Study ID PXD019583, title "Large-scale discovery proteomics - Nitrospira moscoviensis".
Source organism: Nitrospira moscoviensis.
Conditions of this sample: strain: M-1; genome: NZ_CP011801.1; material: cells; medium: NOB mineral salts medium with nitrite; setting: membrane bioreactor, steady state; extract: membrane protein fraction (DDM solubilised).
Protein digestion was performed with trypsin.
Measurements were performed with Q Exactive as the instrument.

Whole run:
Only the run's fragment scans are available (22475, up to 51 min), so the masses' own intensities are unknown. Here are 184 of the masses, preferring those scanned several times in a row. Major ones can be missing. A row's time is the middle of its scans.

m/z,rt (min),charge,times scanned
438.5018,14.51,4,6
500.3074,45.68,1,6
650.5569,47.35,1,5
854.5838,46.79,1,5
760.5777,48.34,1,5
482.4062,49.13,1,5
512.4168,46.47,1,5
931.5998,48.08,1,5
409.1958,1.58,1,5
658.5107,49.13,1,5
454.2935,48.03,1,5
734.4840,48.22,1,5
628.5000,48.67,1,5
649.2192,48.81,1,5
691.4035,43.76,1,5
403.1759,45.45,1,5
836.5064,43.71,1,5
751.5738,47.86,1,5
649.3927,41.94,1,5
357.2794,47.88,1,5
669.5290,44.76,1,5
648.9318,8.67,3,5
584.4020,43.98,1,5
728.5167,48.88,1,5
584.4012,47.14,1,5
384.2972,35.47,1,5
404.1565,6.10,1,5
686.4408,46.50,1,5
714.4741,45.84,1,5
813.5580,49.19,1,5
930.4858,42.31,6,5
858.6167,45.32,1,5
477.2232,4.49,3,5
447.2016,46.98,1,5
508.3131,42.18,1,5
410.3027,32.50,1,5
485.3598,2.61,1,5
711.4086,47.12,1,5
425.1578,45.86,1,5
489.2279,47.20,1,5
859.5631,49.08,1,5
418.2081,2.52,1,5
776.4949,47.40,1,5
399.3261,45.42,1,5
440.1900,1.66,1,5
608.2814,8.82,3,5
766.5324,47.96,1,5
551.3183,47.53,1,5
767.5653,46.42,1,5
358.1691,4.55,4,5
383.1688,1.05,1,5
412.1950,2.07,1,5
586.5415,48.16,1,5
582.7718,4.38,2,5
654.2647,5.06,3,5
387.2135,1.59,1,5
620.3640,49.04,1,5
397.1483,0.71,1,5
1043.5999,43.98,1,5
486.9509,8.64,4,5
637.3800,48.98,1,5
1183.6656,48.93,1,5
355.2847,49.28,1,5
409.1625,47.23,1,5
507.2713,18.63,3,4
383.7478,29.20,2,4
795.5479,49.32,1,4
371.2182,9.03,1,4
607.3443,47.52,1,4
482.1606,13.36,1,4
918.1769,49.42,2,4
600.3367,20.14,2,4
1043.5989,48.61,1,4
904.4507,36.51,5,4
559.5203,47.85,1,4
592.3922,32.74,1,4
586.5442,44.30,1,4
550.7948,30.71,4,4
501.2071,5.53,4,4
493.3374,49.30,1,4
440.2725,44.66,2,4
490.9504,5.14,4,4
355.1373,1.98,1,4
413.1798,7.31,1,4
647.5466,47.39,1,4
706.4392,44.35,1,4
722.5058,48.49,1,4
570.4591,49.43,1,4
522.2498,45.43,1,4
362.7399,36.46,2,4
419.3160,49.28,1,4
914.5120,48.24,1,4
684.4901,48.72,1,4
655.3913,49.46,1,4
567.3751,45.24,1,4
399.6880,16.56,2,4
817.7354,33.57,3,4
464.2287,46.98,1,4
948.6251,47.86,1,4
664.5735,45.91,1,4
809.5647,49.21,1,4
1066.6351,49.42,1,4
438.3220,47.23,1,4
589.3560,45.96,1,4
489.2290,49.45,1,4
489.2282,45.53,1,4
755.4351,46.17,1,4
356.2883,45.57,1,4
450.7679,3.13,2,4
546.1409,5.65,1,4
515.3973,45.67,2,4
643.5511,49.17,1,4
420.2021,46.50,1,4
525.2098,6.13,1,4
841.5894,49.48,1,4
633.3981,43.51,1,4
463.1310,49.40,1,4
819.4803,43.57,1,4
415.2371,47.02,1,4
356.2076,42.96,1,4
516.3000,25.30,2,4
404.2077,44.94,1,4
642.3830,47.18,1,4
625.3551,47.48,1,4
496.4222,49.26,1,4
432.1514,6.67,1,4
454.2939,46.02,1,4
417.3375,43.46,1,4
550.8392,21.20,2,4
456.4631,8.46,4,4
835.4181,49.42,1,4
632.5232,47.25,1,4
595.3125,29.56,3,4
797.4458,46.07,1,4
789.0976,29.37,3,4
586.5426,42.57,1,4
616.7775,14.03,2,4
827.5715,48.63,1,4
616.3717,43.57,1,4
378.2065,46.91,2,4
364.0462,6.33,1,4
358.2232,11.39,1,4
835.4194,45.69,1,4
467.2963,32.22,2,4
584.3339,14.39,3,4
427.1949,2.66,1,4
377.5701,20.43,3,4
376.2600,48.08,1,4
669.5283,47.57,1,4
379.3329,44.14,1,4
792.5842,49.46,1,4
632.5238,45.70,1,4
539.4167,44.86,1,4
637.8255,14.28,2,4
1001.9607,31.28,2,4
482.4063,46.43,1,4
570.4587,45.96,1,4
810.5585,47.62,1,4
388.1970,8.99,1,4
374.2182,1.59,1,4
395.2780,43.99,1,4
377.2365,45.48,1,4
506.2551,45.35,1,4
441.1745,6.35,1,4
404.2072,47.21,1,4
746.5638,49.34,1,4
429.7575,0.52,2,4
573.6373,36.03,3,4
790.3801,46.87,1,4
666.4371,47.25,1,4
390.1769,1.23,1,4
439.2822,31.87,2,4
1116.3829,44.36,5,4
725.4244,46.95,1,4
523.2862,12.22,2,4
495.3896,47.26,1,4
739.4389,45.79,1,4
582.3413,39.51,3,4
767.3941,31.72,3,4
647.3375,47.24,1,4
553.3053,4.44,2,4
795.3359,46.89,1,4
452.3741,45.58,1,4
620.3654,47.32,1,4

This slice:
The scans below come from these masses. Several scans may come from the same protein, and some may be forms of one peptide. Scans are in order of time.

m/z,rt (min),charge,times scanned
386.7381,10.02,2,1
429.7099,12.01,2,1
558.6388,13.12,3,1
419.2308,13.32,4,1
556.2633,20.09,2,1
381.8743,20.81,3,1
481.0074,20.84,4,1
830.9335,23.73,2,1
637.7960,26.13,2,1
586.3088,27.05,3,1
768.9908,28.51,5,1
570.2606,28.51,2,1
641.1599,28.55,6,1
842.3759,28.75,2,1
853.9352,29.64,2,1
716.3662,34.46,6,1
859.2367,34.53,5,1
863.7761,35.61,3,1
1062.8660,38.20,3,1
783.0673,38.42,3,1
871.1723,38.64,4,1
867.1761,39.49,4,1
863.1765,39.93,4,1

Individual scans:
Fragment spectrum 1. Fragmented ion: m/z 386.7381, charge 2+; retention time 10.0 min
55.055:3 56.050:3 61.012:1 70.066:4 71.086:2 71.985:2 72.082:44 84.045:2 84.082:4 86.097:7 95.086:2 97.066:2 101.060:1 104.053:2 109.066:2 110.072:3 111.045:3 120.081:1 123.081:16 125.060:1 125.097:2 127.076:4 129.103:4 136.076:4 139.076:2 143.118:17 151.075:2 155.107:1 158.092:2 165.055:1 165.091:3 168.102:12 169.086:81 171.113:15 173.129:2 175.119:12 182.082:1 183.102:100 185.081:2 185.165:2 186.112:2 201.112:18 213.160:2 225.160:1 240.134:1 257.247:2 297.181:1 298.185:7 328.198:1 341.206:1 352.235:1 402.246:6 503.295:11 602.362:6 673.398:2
Peptide call: VAVTGGIR, almost certain
Peak labels:
175.12	y_1
402.25	y_4
503.30	y_5
602.36	y_6
673.40	y_7
171.11	b_2
158.09	y_1-NH3
328.20	y_3-NH3
143.12	a_2
72.08	immonium V
86.10	immonium L/I

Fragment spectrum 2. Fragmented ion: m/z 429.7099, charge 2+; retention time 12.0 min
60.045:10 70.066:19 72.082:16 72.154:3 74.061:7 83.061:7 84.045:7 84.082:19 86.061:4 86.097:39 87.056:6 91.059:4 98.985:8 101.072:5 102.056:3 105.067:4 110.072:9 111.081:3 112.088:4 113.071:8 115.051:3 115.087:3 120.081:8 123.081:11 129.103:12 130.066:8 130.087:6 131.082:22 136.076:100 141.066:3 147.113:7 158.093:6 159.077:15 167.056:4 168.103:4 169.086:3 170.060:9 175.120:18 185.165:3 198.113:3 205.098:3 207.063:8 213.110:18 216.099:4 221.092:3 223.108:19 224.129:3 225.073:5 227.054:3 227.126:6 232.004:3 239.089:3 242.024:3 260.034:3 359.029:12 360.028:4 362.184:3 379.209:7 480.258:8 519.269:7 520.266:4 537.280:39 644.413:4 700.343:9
Peptide call: ASYGTGFR, almost certain
Peak labels:
175.12	y_1
379.21	y_3
480.26	y_4
537.28	y_5
700.34	y_6
159.08	b_2
158.09	y_1-NH3
362.18	y_3-NH3
519.27	y_5-H2O
141.07	b_2-H2O
131.08	a_2
216.10	internal GTG
60.05	immonium S
74.06	immonium T
112.09	immonium R-NH3
120.08	immonium F
136.08	immonium Y

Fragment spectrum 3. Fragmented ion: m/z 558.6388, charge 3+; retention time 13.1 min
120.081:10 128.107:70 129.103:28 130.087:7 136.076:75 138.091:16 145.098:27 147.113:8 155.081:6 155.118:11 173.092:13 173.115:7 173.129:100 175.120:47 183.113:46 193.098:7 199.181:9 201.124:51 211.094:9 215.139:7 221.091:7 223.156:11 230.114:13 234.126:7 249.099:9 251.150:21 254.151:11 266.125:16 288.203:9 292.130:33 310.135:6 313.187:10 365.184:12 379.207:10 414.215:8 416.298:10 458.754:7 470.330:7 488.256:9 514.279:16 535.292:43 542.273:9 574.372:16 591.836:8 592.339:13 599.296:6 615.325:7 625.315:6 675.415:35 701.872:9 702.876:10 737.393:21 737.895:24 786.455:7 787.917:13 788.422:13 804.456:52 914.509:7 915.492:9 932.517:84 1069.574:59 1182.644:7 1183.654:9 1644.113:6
Peptide call: VTAGYLHQETGTKLR, almost certain
Peak labels:
175.12	y_1
288.20	y_2
416.30	y_3
574.37	y_5
675.42	y_6
804.46	y_7
932.52	y_8
1069.57	y_9
535.29	y_9(2+)
591.84	y_10(2+)
701.87	y_12(2+)
737.39	y_13(2+)
787.92	y_14(2+)
201.12	b_2
786.46	y_7-H2O
914.51	y_8-H2O
915.49	y_8-NH3
183.11	b_2-H2O
254.15	b_3-H2O
173.13	a_2
145.10	internal TA-CO
155.08	internal TA-H2O
173.09	internal TA
193.10	internal GY-CO
221.09	internal GY
223.16	internal LH-CO
230.11	internal TAG
251.15	internal LH
266.13	internal HQ
292.13	internal AGY
379.21	internal LHQ
414.22	internal YLH
542.27	internal YLHQ
136.08	immonium Y
737.90	y_13(2+) 13C
788.42	y_14(2+) 13C

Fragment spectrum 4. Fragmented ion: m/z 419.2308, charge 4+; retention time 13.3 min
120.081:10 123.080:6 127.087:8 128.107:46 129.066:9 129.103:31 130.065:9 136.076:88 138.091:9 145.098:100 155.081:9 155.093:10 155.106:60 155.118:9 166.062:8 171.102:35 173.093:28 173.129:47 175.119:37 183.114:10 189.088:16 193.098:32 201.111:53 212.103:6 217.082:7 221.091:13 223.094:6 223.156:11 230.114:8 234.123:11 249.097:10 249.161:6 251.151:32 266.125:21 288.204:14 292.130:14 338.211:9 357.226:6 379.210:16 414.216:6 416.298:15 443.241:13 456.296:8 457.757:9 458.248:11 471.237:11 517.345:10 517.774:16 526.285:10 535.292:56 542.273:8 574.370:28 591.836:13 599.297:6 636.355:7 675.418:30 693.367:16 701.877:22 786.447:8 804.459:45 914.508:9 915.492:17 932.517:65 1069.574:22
The same neutral mass as scan 3, at another charge and at about the same time. Recurring here: scan 3's y_5, y_6, y_7, y_8, y_9, y_9(2+), y_10(2+) and y_12(2+).
Peptide call: VTAGYLHQETGTKLR, almost certain
Peak labels:
175.12	y_1
288.20	y_2
416.30	y_3
517.35	y_4
574.37	y_5
675.42	y_6
338.21	y_6(2+)
804.46	y_7
932.52	y_8
1069.57	y_9
535.29	y_9(2+)
591.84	y_10(2+)
701.88	y_12(2+)
786.45	y_7-H2O
914.51	y_8-H2O
915.49	y_8-NH3
457.76	y_8-H2O(2+)
458.25	y_8-NH3(2+)
526.29	y_9-H2O(2+)
693.37	y_12-NH3(2+)
183.11	b_2-H2O
173.13	a_2
129.07	internal AG
145.10	internal TA-CO
155.08	internal TA-H2O
173.09	internal TA
193.10	internal GY-CO
212.10	internal TAG-H2O
221.09	internal GY
223.16	internal LH-CO
230.11	internal TAG
251.15	internal LH
266.13	internal HQ
292.13	internal AGY
379.21	internal LHQ
414.22	internal YLH
471.24	internal GYLH
542.27	internal YLHQ
136.08	immonium Y

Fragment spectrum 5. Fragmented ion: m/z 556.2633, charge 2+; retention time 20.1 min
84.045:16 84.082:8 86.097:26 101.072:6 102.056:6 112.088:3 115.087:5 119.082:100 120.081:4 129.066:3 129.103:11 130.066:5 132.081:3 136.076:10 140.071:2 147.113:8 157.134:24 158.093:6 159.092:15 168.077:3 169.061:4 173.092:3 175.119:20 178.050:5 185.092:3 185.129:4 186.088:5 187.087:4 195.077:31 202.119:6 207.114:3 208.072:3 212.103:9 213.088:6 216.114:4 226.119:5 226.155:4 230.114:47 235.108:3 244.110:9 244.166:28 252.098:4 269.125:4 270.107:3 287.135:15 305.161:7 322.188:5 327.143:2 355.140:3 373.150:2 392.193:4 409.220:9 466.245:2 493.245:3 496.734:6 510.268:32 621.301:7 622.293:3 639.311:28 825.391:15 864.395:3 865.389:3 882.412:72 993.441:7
Peptide call: TQGWETSFR, almost certain
Peak labels:
175.12	y_1
322.19	y_2
409.22	y_3
510.27	y_4
639.31	y_5
825.39	y_6
882.41	y_7
230.11	b_2
287.14	b_3
158.09	y_1-NH3
305.16	y_2-NH3
392.19	y_3-NH3
493.25	y_4-NH3
621.30	y_5-H2O
864.40	y_7-H2O
865.39	y_7-NH3
993.44	y_8-NH3
496.73	y_8-H2O(2+)
212.10	b_2-H2O
213.09	b_2-NH3
269.13	b_3-H2O
270.11	b_3-NH3
202.12	a_2
186.09	internal QG
207.11	internal SF-CO
216.11	internal GW-CO
235.11	internal SF
244.11	internal GW
355.14	internal GWE-H2O
373.15	internal GWE
84.05	immonium E-H2O
101.07	immonium Q
102.06	immonium E
112.09	immonium R-NH3
120.08	immonium F
159.09	immonium W

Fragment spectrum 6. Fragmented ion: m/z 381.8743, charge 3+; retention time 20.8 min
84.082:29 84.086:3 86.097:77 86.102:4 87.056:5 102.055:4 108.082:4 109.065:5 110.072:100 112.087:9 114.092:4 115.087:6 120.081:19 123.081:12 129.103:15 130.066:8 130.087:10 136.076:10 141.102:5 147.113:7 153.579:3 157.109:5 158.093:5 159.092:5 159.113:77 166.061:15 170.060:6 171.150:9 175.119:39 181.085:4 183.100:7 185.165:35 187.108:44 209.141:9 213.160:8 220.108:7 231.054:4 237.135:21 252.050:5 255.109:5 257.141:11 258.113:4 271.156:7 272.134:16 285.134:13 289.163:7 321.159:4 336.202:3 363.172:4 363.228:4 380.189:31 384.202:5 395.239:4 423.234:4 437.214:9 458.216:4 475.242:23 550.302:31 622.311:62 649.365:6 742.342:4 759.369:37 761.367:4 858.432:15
Peptide call: VSVVHFWNR, almost certain
Peak labels:
175.12	y_1
289.16	y_2
475.24	y_3
622.31	y_4
759.37	y_5
380.19	y_5(2+)
858.43	y_6
187.11	b_2
157.11	y_1-H2O
158.09	y_1-NH3
272.13	y_2-NH3
458.22	y_3-NH3
742.34	y_5-NH3
159.11	a_2
209.14	internal VH-CO
237.14	internal VH
257.14	internal HF-CO
285.13	internal HF
336.20	internal VVH
384.20	internal VHF
423.23	internal SVVH
87.06	immonium N
110.07	immonium H
112.09	immonium R-NH3
120.08	immonium F
159.09	immonium W

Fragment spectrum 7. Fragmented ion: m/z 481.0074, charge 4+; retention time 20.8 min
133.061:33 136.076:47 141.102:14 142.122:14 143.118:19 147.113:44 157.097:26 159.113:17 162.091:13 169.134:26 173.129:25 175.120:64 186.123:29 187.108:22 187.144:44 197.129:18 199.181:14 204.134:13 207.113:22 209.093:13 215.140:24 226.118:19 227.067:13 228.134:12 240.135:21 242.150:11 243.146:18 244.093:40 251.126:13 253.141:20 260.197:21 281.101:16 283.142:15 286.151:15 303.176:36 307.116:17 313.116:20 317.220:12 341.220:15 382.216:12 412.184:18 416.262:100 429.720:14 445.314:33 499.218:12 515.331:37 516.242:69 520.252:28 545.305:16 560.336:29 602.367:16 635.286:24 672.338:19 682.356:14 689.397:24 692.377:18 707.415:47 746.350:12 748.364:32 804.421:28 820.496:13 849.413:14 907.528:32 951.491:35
Peptide call: NKSADVGVDQSLFDGKLK, almost certain
Peak labels:
147.11	y_1
260.20	y_2
445.31	y_4
560.34	y_5
707.42	y_6
820.50	y_7
907.53	y_8
303.18	y_8(3+)
243.15	b_2
516.24	b_5
672.34	b_7
689.40	y_6-H2O
226.12	b_2-NH3
499.22	b_5-NH3
Probably co-isolated: FSEKFDSSVLQR, charge 3, m/z 481.58; its peaks: y_1 175.12, y_3 416.26, y_4 515.33, y_5 602.37, y_7 804.42, y_8 951.49

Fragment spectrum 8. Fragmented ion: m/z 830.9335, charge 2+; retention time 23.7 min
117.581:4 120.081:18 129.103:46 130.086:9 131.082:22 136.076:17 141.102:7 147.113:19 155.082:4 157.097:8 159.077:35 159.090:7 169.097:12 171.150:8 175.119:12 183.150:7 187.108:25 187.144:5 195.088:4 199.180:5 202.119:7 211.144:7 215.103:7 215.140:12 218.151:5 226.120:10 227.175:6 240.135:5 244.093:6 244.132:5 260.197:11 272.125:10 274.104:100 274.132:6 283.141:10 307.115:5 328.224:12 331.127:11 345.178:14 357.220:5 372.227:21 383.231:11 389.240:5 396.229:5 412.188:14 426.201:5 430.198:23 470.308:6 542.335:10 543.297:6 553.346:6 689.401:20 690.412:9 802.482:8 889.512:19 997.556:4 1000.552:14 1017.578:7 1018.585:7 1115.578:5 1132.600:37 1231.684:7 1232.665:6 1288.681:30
Peptide call: SADVGVDQSLFD(-h2o)GKLK, highly likely
Peak labels:
147.11	y_1
260.20	y_2
542.34	y_5
689.40	y_6
802.48	y_7
889.51	y_8
1017.58	y_9
1132.60	y_10
1231.68	y_11
1288.68	y_12
159.08	b_2
274.10	b_3
430.20	b_5
129.10	y_1-H2O
130.09	y_1-NH3
1000.55	y_9-NH3
1115.58	y_10-NH3
412.19	b_5-H2O
131.08	a_2
157.10	internal VG
187.11	internal DV-CO
215.10	internal DV
244.09	internal DQ
272.13	internal DVG
283.14	internal D(-h2o)GK
331.13	internal DQS
120.08	immonium F
1018.59	y_9 13C

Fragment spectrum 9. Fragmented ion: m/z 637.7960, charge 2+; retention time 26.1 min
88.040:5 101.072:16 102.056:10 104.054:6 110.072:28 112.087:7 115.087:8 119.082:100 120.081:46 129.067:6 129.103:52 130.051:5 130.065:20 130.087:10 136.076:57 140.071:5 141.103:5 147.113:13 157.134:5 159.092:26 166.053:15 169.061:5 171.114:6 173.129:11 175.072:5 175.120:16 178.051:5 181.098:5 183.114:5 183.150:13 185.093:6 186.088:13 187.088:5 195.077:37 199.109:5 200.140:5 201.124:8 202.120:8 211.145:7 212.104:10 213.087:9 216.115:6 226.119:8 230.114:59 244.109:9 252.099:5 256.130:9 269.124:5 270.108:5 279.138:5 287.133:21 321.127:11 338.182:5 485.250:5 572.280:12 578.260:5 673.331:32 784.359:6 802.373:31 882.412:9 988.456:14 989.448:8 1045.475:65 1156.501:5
Compared with scan 5, the neutral mass is about 163.07 Da heavier. Shared peaks include that scan's b_2 and b_3. Moved by the same mass: scan 5's y_1 to 338.18 (y_2 here), y_2 to 485.25 (y_3 here), y_3 to 572.28 (y_4 here), y_4 to 673.33 (y_5 here), y_5 to 802.37 (y_6 here).
Peptide call: TQGWETSFRY, almost certain
Peak labels:
338.18	y_2
485.25	y_3
572.28	y_4
673.33	y_5
802.37	y_6
988.46	y_7
1045.48	y_8
230.11	b_2
287.13	b_3
784.36	y_6-H2O
1156.50	y_9-NH3
578.26	y_9-H2O(2+)
212.10	b_2-H2O
213.09	b_2-NH3
269.12	b_3-H2O
270.11	b_3-NH3
202.12	a_2
186.09	internal QG
216.12	internal GW-CO
244.11	internal GW
101.07	immonium Q
102.06	immonium E
112.09	immonium R-NH3
120.08	immonium F
136.08	immonium Y
159.09	immonium W

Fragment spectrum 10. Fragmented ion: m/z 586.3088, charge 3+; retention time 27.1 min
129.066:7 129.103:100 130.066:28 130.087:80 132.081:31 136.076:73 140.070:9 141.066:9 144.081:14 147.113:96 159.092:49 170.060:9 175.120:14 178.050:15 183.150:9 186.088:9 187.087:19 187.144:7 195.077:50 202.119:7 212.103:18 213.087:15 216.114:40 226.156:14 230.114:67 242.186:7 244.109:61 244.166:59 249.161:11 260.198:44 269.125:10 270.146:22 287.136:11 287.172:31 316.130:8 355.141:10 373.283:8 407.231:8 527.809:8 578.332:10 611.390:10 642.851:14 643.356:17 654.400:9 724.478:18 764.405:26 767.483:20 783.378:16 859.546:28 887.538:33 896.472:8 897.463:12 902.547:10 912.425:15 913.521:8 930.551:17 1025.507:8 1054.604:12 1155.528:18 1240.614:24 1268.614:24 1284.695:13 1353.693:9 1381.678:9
Compared with scan 9, this peptide measures about 482.33 Da heavier. Recurring here: scan 9's b_2 and b_3. Shifted by that mass: that scan's y_4 to 1054.60 (y_8 here), y_6 to 1284.70 (y_10 here).
Peptide call: TQGWETSFRYQIIK, almost certain
Peak labels:
147.11	y_1
260.20	y_2
373.28	y_3
187.14	y_3(2+)
1054.60	y_8
527.81	y_8(2+)
578.33	y_9(2+)
1284.70	y_10
642.85	y_10(2+)
764.41	y_12(2+)
230.11	b_2
287.14	b_3
129.10	y_1-H2O
130.09	y_1-NH3
242.19	y_2-H2O
212.10	b_2-H2O
213.09	b_2-NH3
269.13	b_3-H2O
202.12	a_2
136.08	immonium Y
159.09	immonium W
643.36	y_10(2+) 13C

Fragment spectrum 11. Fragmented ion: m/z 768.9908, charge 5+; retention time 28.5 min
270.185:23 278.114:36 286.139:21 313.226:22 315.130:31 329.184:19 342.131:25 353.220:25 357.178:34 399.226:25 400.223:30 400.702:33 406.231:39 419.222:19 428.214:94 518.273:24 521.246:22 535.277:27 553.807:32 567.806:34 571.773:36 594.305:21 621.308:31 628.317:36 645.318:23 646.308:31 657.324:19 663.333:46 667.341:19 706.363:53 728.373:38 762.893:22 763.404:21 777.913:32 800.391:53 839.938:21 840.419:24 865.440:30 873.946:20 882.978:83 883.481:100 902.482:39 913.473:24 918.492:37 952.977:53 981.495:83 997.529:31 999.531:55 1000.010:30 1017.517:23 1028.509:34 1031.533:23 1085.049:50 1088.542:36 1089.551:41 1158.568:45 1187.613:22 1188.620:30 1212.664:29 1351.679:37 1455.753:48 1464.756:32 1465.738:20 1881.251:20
Peptide call: VAVTGGIRQDHYNIFGDATTYRVTAGYLHQETGTK selected as M+1, highly likely
Peak labels:
406.23	y_4
535.28	y_5
663.33	y_6
800.39	y_7
400.70	y_7(2+)
913.47	y_8
1085.05	y_20(2+)
1158.57	y_21(2+)
270.19	b_3
997.53	b_10
567.81	b_11(2+)
706.36	b_13(2+)
762.89	b_14(2+)
645.32	y_6-H2O
646.31	y_6-NH3
353.22	b_4-H2O
329.18	internal AVTG

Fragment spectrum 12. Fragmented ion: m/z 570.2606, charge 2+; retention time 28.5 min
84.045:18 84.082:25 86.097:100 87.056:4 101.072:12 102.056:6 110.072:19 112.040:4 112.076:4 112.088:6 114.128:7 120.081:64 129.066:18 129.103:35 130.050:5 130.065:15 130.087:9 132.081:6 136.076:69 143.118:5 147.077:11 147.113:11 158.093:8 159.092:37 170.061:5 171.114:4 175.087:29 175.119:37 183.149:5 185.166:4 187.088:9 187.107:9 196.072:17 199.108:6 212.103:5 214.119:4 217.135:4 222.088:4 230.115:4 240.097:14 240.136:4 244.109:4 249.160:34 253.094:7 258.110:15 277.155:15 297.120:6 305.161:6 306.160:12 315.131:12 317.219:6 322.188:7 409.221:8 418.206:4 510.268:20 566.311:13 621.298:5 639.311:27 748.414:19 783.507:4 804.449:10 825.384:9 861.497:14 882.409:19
Against scan 5, the neutral mass is about 27.99 Da heavier. Recurring here: scan 5's y_1, y_2, y_3, y_4, y_5, y_6 and y_7. Shifted by that mass: that scan's b_2 to 258.11, b_3 to 315.13.
Peptide call: (fo)-TQGWETSFR, highly likely
Peak labels:
175.12	y_1
322.19	y_2
409.22	y_3
510.27	y_4
639.31	y_5
825.38	y_6
882.41	y_7
130.05	b_1
258.11	b_2
315.13	b_3
158.09	y_1-NH3
305.16	y_2-NH3
621.30	y_5-H2O
240.10	b_2-H2O
297.12	b_3-H2O
102.06	a_1
230.12	a_2
84.05	immonium E-H2O
101.07	immonium Q
112.09	immonium R-NH3
120.08	immonium F
159.09	immonium W

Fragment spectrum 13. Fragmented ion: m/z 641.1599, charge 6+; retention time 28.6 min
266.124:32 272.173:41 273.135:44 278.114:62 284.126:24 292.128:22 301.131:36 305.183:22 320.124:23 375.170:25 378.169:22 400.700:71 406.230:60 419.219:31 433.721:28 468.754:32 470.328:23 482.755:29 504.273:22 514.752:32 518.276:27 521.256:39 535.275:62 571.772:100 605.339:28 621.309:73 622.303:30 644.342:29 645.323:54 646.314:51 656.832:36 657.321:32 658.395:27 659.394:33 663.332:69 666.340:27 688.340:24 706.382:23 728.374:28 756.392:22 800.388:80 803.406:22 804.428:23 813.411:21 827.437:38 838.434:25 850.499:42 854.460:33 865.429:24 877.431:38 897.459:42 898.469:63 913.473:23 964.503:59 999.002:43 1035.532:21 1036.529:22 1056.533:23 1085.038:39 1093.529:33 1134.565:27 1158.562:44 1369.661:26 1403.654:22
Peptide call: VAVTGGIRQDHYNIFGDATTYRVTAGYLHQETGTK selected as M+2, more likely than not / VAVTGGIRQDHYN(deam)IFGDATTYRVTAGYLHQETGTK selected as M+1, less likely / VAVTGGIRQ(deam)DHYNIFGDATTYRVTAGYLHQETGTK selected as M+1, less likely
Peak labels (first sequence):
305.18	y_3
406.23	y_4
535.28	y_5
663.33	y_6
800.39	y_7
400.70	y_7(2+)
913.47	y_8
999.00	y_18(2+)
666.34	y_18(3+)
1056.53	y_19(2+)
1085.04	y_20(2+)
1158.56	y_21(2+)
645.32	y_6-H2O
646.31	y_6-NH3
827.44	b_15-H2O(2+)
292.13	internal AGY
320.12	internal FGD

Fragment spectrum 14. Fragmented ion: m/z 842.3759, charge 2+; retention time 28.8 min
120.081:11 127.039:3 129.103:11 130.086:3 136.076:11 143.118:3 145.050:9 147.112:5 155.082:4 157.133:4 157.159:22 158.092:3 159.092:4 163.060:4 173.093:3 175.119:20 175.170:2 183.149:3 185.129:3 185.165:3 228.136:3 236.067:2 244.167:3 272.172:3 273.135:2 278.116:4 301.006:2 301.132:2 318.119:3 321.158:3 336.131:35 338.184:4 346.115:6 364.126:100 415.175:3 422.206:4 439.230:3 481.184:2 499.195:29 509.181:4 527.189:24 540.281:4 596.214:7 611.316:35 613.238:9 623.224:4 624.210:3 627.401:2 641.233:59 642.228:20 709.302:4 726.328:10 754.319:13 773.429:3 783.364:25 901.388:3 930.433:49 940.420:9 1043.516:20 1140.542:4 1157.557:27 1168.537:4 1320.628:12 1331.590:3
Peptide call: (pyro)-QDHYNIFGDATTYR, almost certain
Peak labels:
175.12	y_1
338.18	y_2
439.23	y_3
540.28	y_4
611.32	y_5
783.36	y_7
930.43	y_8
1043.52	y_9
1157.56	y_10
1320.63	y_11
364.13	b_3
527.19	b_4
641.23	b_5
754.32	b_6
901.39	b_7
158.09	y_1-NH3
321.16	y_2-NH3
422.21	y_3-NH3
1140.54	y_10-NH3
346.12	b_3-H2O
509.18	b_4-H2O
623.22	b_5-H2O
624.21	b_5-NH3
336.13	a_3
499.20	a_4
613.24	a_5
155.08	internal AT-H2O
173.09	internal AT
228.14	internal NI
273.14	internal HY-CO
278.12	internal YN
301.13	internal HY
415.18	internal HYN
120.08	immonium F
136.08	immonium Y

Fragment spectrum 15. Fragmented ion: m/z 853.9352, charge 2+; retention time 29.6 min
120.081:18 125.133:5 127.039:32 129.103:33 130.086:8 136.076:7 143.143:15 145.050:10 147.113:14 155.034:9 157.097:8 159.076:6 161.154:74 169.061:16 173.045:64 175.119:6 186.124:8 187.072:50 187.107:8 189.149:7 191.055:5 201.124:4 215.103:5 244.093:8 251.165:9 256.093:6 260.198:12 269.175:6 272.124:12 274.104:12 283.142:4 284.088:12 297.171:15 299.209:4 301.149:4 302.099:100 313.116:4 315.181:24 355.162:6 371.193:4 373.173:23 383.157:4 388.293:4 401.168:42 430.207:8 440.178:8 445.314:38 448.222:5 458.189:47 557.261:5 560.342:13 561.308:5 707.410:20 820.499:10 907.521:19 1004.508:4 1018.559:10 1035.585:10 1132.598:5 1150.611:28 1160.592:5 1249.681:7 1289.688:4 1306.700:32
Compared with scan 7, this peptide measures about 214.14 Da lighter. Shared peaks include scan 7's y_1, y_2, y_4, y_5, y_6, y_7 and y_8. Moved by the same mass: scan 7's b_5 to 302.10 (b_3 here), b_7 to 458.19 (b_5 here).
Peptide call: (fo)-SADVGVDQSLFDGKLK, highly likely
Peak labels:
147.11	y_1
260.20	y_2
388.29	y_3
445.31	y_4
560.34	y_5
707.41	y_6
820.50	y_7
907.52	y_8
1035.59	y_9
1150.61	y_10
1249.68	y_11
1306.70	y_12
187.07	b_2
302.10	b_3
401.17	b_4
458.19	b_5
557.26	b_6
129.10	y_1-H2O
130.09	y_1-NH3
1018.56	y_9-NH3
1132.60	y_10-H2O
169.06	b_2-H2O
284.09	b_3-H2O
383.16	b_4-H2O
440.18	b_5-H2O
159.08	a_2
274.10	a_3
373.17	a_4
157.10	internal VG
186.12	internal GK
187.11	internal DV-CO
201.12	internal SL
215.10	internal DV
244.09	internal DQ
272.12	internal DVG
299.21	internal GKL
301.15	internal DGK
371.19	internal DVGV
448.22	internal FDGK
120.08	immonium F

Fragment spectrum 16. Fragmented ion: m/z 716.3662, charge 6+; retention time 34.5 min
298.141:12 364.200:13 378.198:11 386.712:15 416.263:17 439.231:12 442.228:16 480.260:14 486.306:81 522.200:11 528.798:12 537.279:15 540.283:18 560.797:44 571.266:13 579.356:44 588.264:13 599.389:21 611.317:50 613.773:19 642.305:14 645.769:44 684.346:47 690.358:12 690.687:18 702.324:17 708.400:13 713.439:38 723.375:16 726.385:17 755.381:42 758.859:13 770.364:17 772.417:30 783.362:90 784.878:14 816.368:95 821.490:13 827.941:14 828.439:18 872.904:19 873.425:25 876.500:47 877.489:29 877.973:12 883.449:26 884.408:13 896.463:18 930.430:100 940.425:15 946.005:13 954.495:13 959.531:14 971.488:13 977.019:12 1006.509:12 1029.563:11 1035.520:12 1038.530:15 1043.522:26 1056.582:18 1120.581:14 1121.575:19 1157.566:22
Peptide call: LASHAGFAQAQVSLWDRVAVTGGIRQDHYNIFGDATTYR selected as M+1, highly likely
Peak labels:
439.23	y_3
540.28	y_4
611.32	y_5
783.36	y_7
930.43	y_8
1043.52	y_9
1157.57	y_10
480.26	b_5
537.28	b_6
684.35	b_7
755.38	b_8
378.20	b_8(2+)
883.45	b_9
442.23	b_9(2+)
954.50	b_10
1121.58	b_31(3+)

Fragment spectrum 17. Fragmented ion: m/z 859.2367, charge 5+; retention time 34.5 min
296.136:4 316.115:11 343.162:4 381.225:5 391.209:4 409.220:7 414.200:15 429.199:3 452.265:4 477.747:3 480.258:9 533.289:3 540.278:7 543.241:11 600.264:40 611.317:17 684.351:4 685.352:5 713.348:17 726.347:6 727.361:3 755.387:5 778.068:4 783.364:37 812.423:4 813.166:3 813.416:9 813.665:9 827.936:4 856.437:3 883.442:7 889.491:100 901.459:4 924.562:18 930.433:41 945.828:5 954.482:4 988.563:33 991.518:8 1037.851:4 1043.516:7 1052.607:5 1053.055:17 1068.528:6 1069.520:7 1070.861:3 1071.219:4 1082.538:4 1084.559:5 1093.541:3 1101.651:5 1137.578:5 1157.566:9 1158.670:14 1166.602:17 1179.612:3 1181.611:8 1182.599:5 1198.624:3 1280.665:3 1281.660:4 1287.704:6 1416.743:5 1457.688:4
Compared with scan 14, this peptide measures about 2608.41 Da heavier. The peaks in common include that scan's y_4, y_5, y_7, y_8, y_9 and y_10.
Peptide call: LASHAGFAQAQVSLWDRVAVTGGIRQDHYNIFGDATTYR, highly likely
Peak labels:
540.28	y_4
611.32	y_5
726.35	y_6
783.36	y_7
930.43	y_8
1043.52	y_9
1157.57	y_10
1457.69	y_12
1037.85	y_27(3+)
409.22	b_4
480.26	b_5
684.35	b_7
755.39	b_8
883.44	b_9
954.48	b_10
477.75	b_10(2+)
1082.54	b_11
1181.61	b_12
945.83	b_27(3+)
991.52	b_28(3+)
391.21	b_4-H2O
1287.70	b_25-H2O(2+)
381.23	a_4
452.27	a_5
296.14	internal ASH

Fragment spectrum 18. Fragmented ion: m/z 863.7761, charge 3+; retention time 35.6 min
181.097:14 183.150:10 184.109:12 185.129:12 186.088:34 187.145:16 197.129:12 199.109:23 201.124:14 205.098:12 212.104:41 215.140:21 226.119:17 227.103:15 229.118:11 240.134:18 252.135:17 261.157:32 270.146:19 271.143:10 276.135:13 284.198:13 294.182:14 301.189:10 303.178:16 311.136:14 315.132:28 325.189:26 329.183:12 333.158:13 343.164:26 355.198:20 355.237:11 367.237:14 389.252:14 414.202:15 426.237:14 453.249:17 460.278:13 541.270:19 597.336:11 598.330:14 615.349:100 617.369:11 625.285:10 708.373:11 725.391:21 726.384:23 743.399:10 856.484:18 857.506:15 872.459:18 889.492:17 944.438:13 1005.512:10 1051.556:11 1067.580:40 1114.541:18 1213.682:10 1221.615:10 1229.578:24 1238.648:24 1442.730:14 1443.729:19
Peptide call: APTLNDLFFQGFGNPNLQPEKNK, almost certain
Peak labels:
261.16	y_2
389.25	y_3
615.35	y_5
743.40	y_6
856.48	y_7
1067.58	y_9
1238.65	y_11
1442.73	y_13
270.15	b_3
725.39	b_7
872.46	b_8
597.34	y_5-H2O
598.33	y_5-NH3
726.38	y_6-NH3
1221.62	y_11-NH3
252.14	b_3-H2O
325.19	internal PNL
329.18	internal TLN
333.16	internal FQG
343.16	internal LND
355.20	internal PEK
426.24	internal PTLN
453.25	internal PNLQ
1443.73	y_13 13C
Probably co-isolated: GQEVVLNEALNVIEAK, charge 2, m/z 863.48; its peaks: b_2 186.09, b_3 315.13, b_4 414.20, y_4 460.28, y_11 1213.68

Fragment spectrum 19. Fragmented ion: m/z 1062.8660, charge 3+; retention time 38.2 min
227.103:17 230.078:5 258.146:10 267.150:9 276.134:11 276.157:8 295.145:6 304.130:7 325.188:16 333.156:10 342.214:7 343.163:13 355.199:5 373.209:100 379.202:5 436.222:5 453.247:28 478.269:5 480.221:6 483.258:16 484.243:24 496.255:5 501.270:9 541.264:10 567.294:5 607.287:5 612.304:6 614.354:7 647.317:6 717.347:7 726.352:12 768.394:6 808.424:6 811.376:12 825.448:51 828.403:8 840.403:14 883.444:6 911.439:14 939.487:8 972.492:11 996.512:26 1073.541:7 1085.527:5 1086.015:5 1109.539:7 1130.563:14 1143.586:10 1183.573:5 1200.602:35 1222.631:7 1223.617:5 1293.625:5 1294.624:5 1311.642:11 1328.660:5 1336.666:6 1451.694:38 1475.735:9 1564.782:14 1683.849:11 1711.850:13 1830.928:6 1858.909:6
Peptide call: ASYGTGFRAPTLNDLFFQGFGNPNLQPEK, almost certain
Peak labels:
276.16	y_2
373.21	y_3
501.27	y_4
614.35	y_5
825.45	y_7
939.49	y_8
996.51	y_9
1143.59	y_10
1200.60	y_11
1328.66	y_12
1475.74	y_13
840.40	b_8
911.44	b_9
1109.54	b_11
1222.63	b_12
1336.67	b_13
1451.69	b_14
726.35	b_14(2+)
1564.78	b_15
1711.85	b_16
1858.91	b_17
258.15	y_2-H2O
355.20	y_3-H2O
483.26	y_4-H2O
484.24	y_4-NH3
808.42	y_7-NH3
1183.57	y_11-NH3
1311.64	y_12-NH3
304.13	b_3-H2O
717.35	b_14-H2O(2+)
883.44	a_9
1683.85	a_16
1830.93	a_17
227.10	internal PE
230.08	internal ND
267.15	internal FF-CO
276.13	internal FQ
295.15	internal FF
325.19	internal PNL
333.16	internal FQG
343.16	internal LND
453.25	internal PNLQ
541.26	internal PTLND

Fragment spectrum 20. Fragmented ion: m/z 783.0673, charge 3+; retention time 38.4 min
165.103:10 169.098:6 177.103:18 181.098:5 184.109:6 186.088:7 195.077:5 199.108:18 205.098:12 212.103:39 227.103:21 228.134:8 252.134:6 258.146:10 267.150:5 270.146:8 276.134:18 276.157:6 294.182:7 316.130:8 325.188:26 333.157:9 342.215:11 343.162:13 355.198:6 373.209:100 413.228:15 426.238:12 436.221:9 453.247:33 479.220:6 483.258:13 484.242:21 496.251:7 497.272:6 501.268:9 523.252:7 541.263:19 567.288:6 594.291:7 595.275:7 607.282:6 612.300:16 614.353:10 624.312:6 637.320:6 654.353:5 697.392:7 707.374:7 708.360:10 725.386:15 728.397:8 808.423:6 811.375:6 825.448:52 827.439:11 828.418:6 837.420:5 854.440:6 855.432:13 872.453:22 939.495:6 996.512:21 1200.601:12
Against scan 18, the neutral mass is about 242.13 Da lighter. Shared peaks include that scan's b_3, b_7 and b_8. Shifted by that mass: scan 18's y_6 to 501.27 (y_4 here), y_7 to 614.35 (y_5 here), y_9 to 825.45 (y_7 here), y_11 to 996.51 (y_9 here), y_13 to 1200.60 (y_11 here).
Peptide call: APTLNDLFFQGFGNPNLQPEK, almost certain
Peak labels:
276.16	y_2
373.21	y_3
501.27	y_4
614.35	y_5
728.40	y_6
825.45	y_7
413.23	y_7(2+)
939.50	y_8
996.51	y_9
1200.60	y_11
169.10	b_2
270.15	b_3
497.27	b_5
612.30	b_6
725.39	b_7
872.45	b_8
258.15	y_2-H2O
355.20	y_3-H2O
483.26	y_4-H2O
484.24	y_4-NH3
808.42	y_7-NH3
252.13	b_3-H2O
594.29	b_6-H2O
595.28	b_6-NH3
707.37	b_7-H2O
708.36	b_7-NH3
854.44	b_8-H2O
855.43	b_8-NH3
697.39	a_7
177.10	internal GF-CO
181.10	internal PT-H2O
184.11	internal NP-CO
186.09	internal QG
199.11	internal PT
205.10	internal GF
212.10	internal NP
227.10	internal PE
228.13	internal LN
276.13	internal FQ
325.19	internal PNL
333.16	internal FQG
343.16	internal LND
426.24	internal PTLN
453.25	internal PNLQ
541.26	internal PTLND

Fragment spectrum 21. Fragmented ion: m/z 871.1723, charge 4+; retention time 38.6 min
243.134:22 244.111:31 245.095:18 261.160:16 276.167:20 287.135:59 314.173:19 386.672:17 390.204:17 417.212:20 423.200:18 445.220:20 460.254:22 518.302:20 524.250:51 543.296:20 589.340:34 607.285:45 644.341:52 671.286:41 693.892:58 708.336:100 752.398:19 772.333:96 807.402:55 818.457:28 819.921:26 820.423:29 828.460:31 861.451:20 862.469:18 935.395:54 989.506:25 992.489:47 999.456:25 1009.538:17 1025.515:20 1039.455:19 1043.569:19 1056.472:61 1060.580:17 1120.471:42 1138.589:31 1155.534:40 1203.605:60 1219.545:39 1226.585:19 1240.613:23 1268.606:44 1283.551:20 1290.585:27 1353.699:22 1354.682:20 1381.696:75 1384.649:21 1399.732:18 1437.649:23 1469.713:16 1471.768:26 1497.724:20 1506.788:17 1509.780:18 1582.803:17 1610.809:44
Peptide call: TQGWETSFRYQIIKELFAYGQYTM(ox)TM(ox)TR, highly likely
Peak labels:
276.17	y_2
423.20	y_3
524.25	y_4
671.29	y_5
772.33	y_6
386.67	y_6(2+)
935.40	y_7
1120.47	y_9
1283.55	y_10
287.14	b_3
1384.65	b_11
1497.72	b_12
1610.81	b_13
460.25	y_4-CH4SO
607.29	y_5-CH4SO
708.34	y_6-CH4SO
999.46	y_8-CH4SO
1219.55	y_10-CH4SO
1290.59	y_11-CH4SO
1437.65	y_12-CH4SO
1381.70	y_22-NH3(2+)
861.45	b_14-NH3(2+)
1469.71	a_12
1582.80	a_13
390.20	internal ELF
518.30	internal YQII

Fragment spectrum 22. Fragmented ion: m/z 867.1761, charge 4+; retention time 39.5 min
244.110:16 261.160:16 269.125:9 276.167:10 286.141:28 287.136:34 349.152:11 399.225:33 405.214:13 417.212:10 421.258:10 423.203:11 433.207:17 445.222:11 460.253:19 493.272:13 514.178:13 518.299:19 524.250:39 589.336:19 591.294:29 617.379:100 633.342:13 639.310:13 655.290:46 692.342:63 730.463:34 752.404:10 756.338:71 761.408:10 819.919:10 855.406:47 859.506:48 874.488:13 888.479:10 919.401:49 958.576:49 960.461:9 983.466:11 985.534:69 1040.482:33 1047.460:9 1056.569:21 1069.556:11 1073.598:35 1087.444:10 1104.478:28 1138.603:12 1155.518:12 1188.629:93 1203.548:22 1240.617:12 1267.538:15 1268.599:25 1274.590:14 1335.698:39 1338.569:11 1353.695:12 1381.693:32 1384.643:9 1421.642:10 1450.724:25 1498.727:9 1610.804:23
Against scan 21, this peptide measures about 15.98 Da lighter. The peaks in common include that scan's b_3, b_13, y_2, y_3 and y_4. Shifted by that mass: that scan's y_5 to 655.29, y_6 to 756.34, y_7 to 919.40, y_9 to 1104.48, y_10 to 1267.54.
Peptide call: TQGWETSFRYQIIKELFAYGQYTMTM(ox)TR, highly likely
Peak labels:
276.17	y_2
423.20	y_3
524.25	y_4
655.29	y_5
756.34	y_6
919.40	y_7
1047.46	y_8
1104.48	y_9
1267.54	y_10
1338.57	y_11
287.14	b_3
1610.80	b_13
460.25	y_4-CH4SO
591.29	y_5-CH4SO
692.34	y_6-CH4SO
855.41	y_7-CH4SO
983.47	y_8-CH4SO
1040.48	y_9-CH4SO
1087.44	y_9-NH3
1203.55	y_10-CH4SO
1274.59	y_11-CH4SO
269.13	b_3-H2O
349.15	internal YGQ
405.21	internal YQI
518.30	internal YQII
Probably co-isolated: IGLDFNDVEIPVFVR, charge 2, m/z 866.97; its peaks: b_4 399.23, y_3 421.26, y_5 617.38, y_6 730.46, y_7 859.51, y_8 958.58, y_9 1073.60

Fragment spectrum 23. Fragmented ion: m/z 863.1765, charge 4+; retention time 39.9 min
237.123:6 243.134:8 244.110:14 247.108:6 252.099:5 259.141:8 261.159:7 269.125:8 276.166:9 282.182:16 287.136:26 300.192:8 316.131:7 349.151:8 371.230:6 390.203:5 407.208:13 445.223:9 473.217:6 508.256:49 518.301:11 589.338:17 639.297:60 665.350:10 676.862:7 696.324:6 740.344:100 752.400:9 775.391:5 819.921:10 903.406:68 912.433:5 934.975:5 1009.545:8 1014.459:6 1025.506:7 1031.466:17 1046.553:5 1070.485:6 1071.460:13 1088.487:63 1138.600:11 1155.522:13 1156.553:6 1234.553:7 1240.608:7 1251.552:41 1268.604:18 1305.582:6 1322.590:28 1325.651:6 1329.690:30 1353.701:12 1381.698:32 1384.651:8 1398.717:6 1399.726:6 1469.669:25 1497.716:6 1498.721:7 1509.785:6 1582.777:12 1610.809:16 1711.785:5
Compared with scan 22, this peptide measures about 16.00 Da lighter. Shared peaks include that scan's b_3, b_13 and y_2. Shifted by that mass: that scan's y_3 to 407.21, y_4 to 508.26, y_5 to 639.30, y_6 to 740.34, y_7 to 903.41.
Peptide call: TQGWETSFRYQIIKELFAYGQYTMTMTR, almost certain
Peak labels:
276.17	y_2
407.21	y_3
508.26	y_4
639.30	y_5
740.34	y_6
903.41	y_7
1031.47	y_8
1088.49	y_9
1251.55	y_10
1322.59	y_11
1469.67	y_12
1711.79	y_14
287.14	b_3
473.22	b_4
1497.72	b_12
1610.81	b_13
1070.49	y_9-H2O
1071.46	y_9-NH3
269.13	b_3-H2O
259.14	a_3
445.22	a_4
243.13	internal EL
244.11	internal GW
261.16	internal LF
316.13	internal WE
349.15	internal YGQ
371.23	internal IKE
390.20	internal ELF
518.30	internal YQII
1498.72	b_12 13C

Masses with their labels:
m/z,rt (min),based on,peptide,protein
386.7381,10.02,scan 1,VAVTGGIR,Putative Vitamin B12 transporter BtuB (A0A0K2GBC1)
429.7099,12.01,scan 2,ASYGTGFR,Putative Vitamin B12 transporter BtuB (A0A0K2GBC1)
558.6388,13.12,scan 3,VTAGYLHQETGTKLR,Putative Vitamin B12 transporter BtuB (A0A0K2GBC1)
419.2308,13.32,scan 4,VTAGYLHQETGTKLR,Putative Vitamin B12 transporter BtuB (A0A0K2GBC1)
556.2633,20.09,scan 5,TQGWETSFR,Putative Vitamin B12 transporter BtuB (A0A0K2GBC1)
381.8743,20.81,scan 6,VSVVHFWNR,Putative Vitamin B12 transporter BtuB (A0A0K2GBC1)
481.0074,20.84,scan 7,NKSADVGVDQSLFDGKLK,Putative Vitamin B12 transporter BtuB (A0A0K2GBC1)
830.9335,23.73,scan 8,SADVGVDQSLFD(-h2o)GKLK,Putative Vitamin B12 transporter BtuB (A0A0K2GBC1)
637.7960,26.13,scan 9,TQGWETSFRY,Putative Vitamin B12 transporter BtuB (A0A0K2GBC1)
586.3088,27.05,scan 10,TQGWETSFRYQIIK,Putative Vitamin B12 transporter BtuB (A0A0K2GBC1)
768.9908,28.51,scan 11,VAVTGGIRQDHYNIFGDATTYRVTAGYLHQETGTK selected as M+1,Putative Vitamin B12 transporter BtuB (A0A0K2GBC1)
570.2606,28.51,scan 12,(fo)-TQGWETSFR,Putative Vitamin B12 transporter BtuB (A0A0K2GBC1)
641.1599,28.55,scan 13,VAVTGGIRQDHYNIFGDATTYRVTAGYLHQETGTK selected as M+2 (uncertain),Putative Vitamin B12 transporter BtuB (A0A0K2GBC1)
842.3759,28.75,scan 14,(pyro)-QDHYNIFGDATTYR,Putative Vitamin B12 transporter BtuB (A0A0K2GBC1)
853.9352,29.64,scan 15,(fo)-SADVGVDQSLFDGKLK,Putative Vitamin B12 transporter BtuB (A0A0K2GBC1)
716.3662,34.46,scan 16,LASHAGFAQAQVSLWDRVAVTGGIRQDHYNIFGDATTYR selected as M+1,Putative Vitamin B12 transporter BtuB (A0A0K2GBC1)
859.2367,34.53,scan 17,LASHAGFAQAQVSLWDRVAVTGGIRQDHYNIFGDATTYR,Putative Vitamin B12 transporter BtuB (A0A0K2GBC1)
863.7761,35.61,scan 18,APTLNDLFFQGFGNPNLQPEKNK,Putative Vitamin B12 transporter BtuB (A0A0K2GBC1)
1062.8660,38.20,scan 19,ASYGTGFRAPTLNDLFFQGFGNPNLQPEK,Putative Vitamin B12 transporter BtuB (A0A0K2GBC1)
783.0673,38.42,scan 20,APTLNDLFFQGFGNPNLQPEK,Putative Vitamin B12 transporter BtuB (A0A0K2GBC1)
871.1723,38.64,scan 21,TQGWETSFRYQIIKELFAYGQYTM(ox)TM(ox)TR,Putative Vitamin B12 transporter BtuB (A0A0K2GBC1)
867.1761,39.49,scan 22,TQGWETSFRYQIIKELFAYGQYTMTM(ox)TR,Putative Vitamin B12 transporter BtuB (A0A0K2GBC1)
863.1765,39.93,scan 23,TQGWETSFRYQIIKELFAYGQYTMTMTR,Putative Vitamin B12 transporter BtuB (A0A0K2GBC1)

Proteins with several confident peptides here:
- Scans 1, 2, 3, 4, 5, 6, 7, 8, 9, 10, 11, 12, 13, 14, 15, 16, 17, 18, 19, 20, 21, 22 and 23: 16 peptides of Putative Vitamin B12 transporter BtuB (NITMOv2_1830, A0A0K2GBC1). These scans cover residues 396-505 and 537-564 of its 674 residues.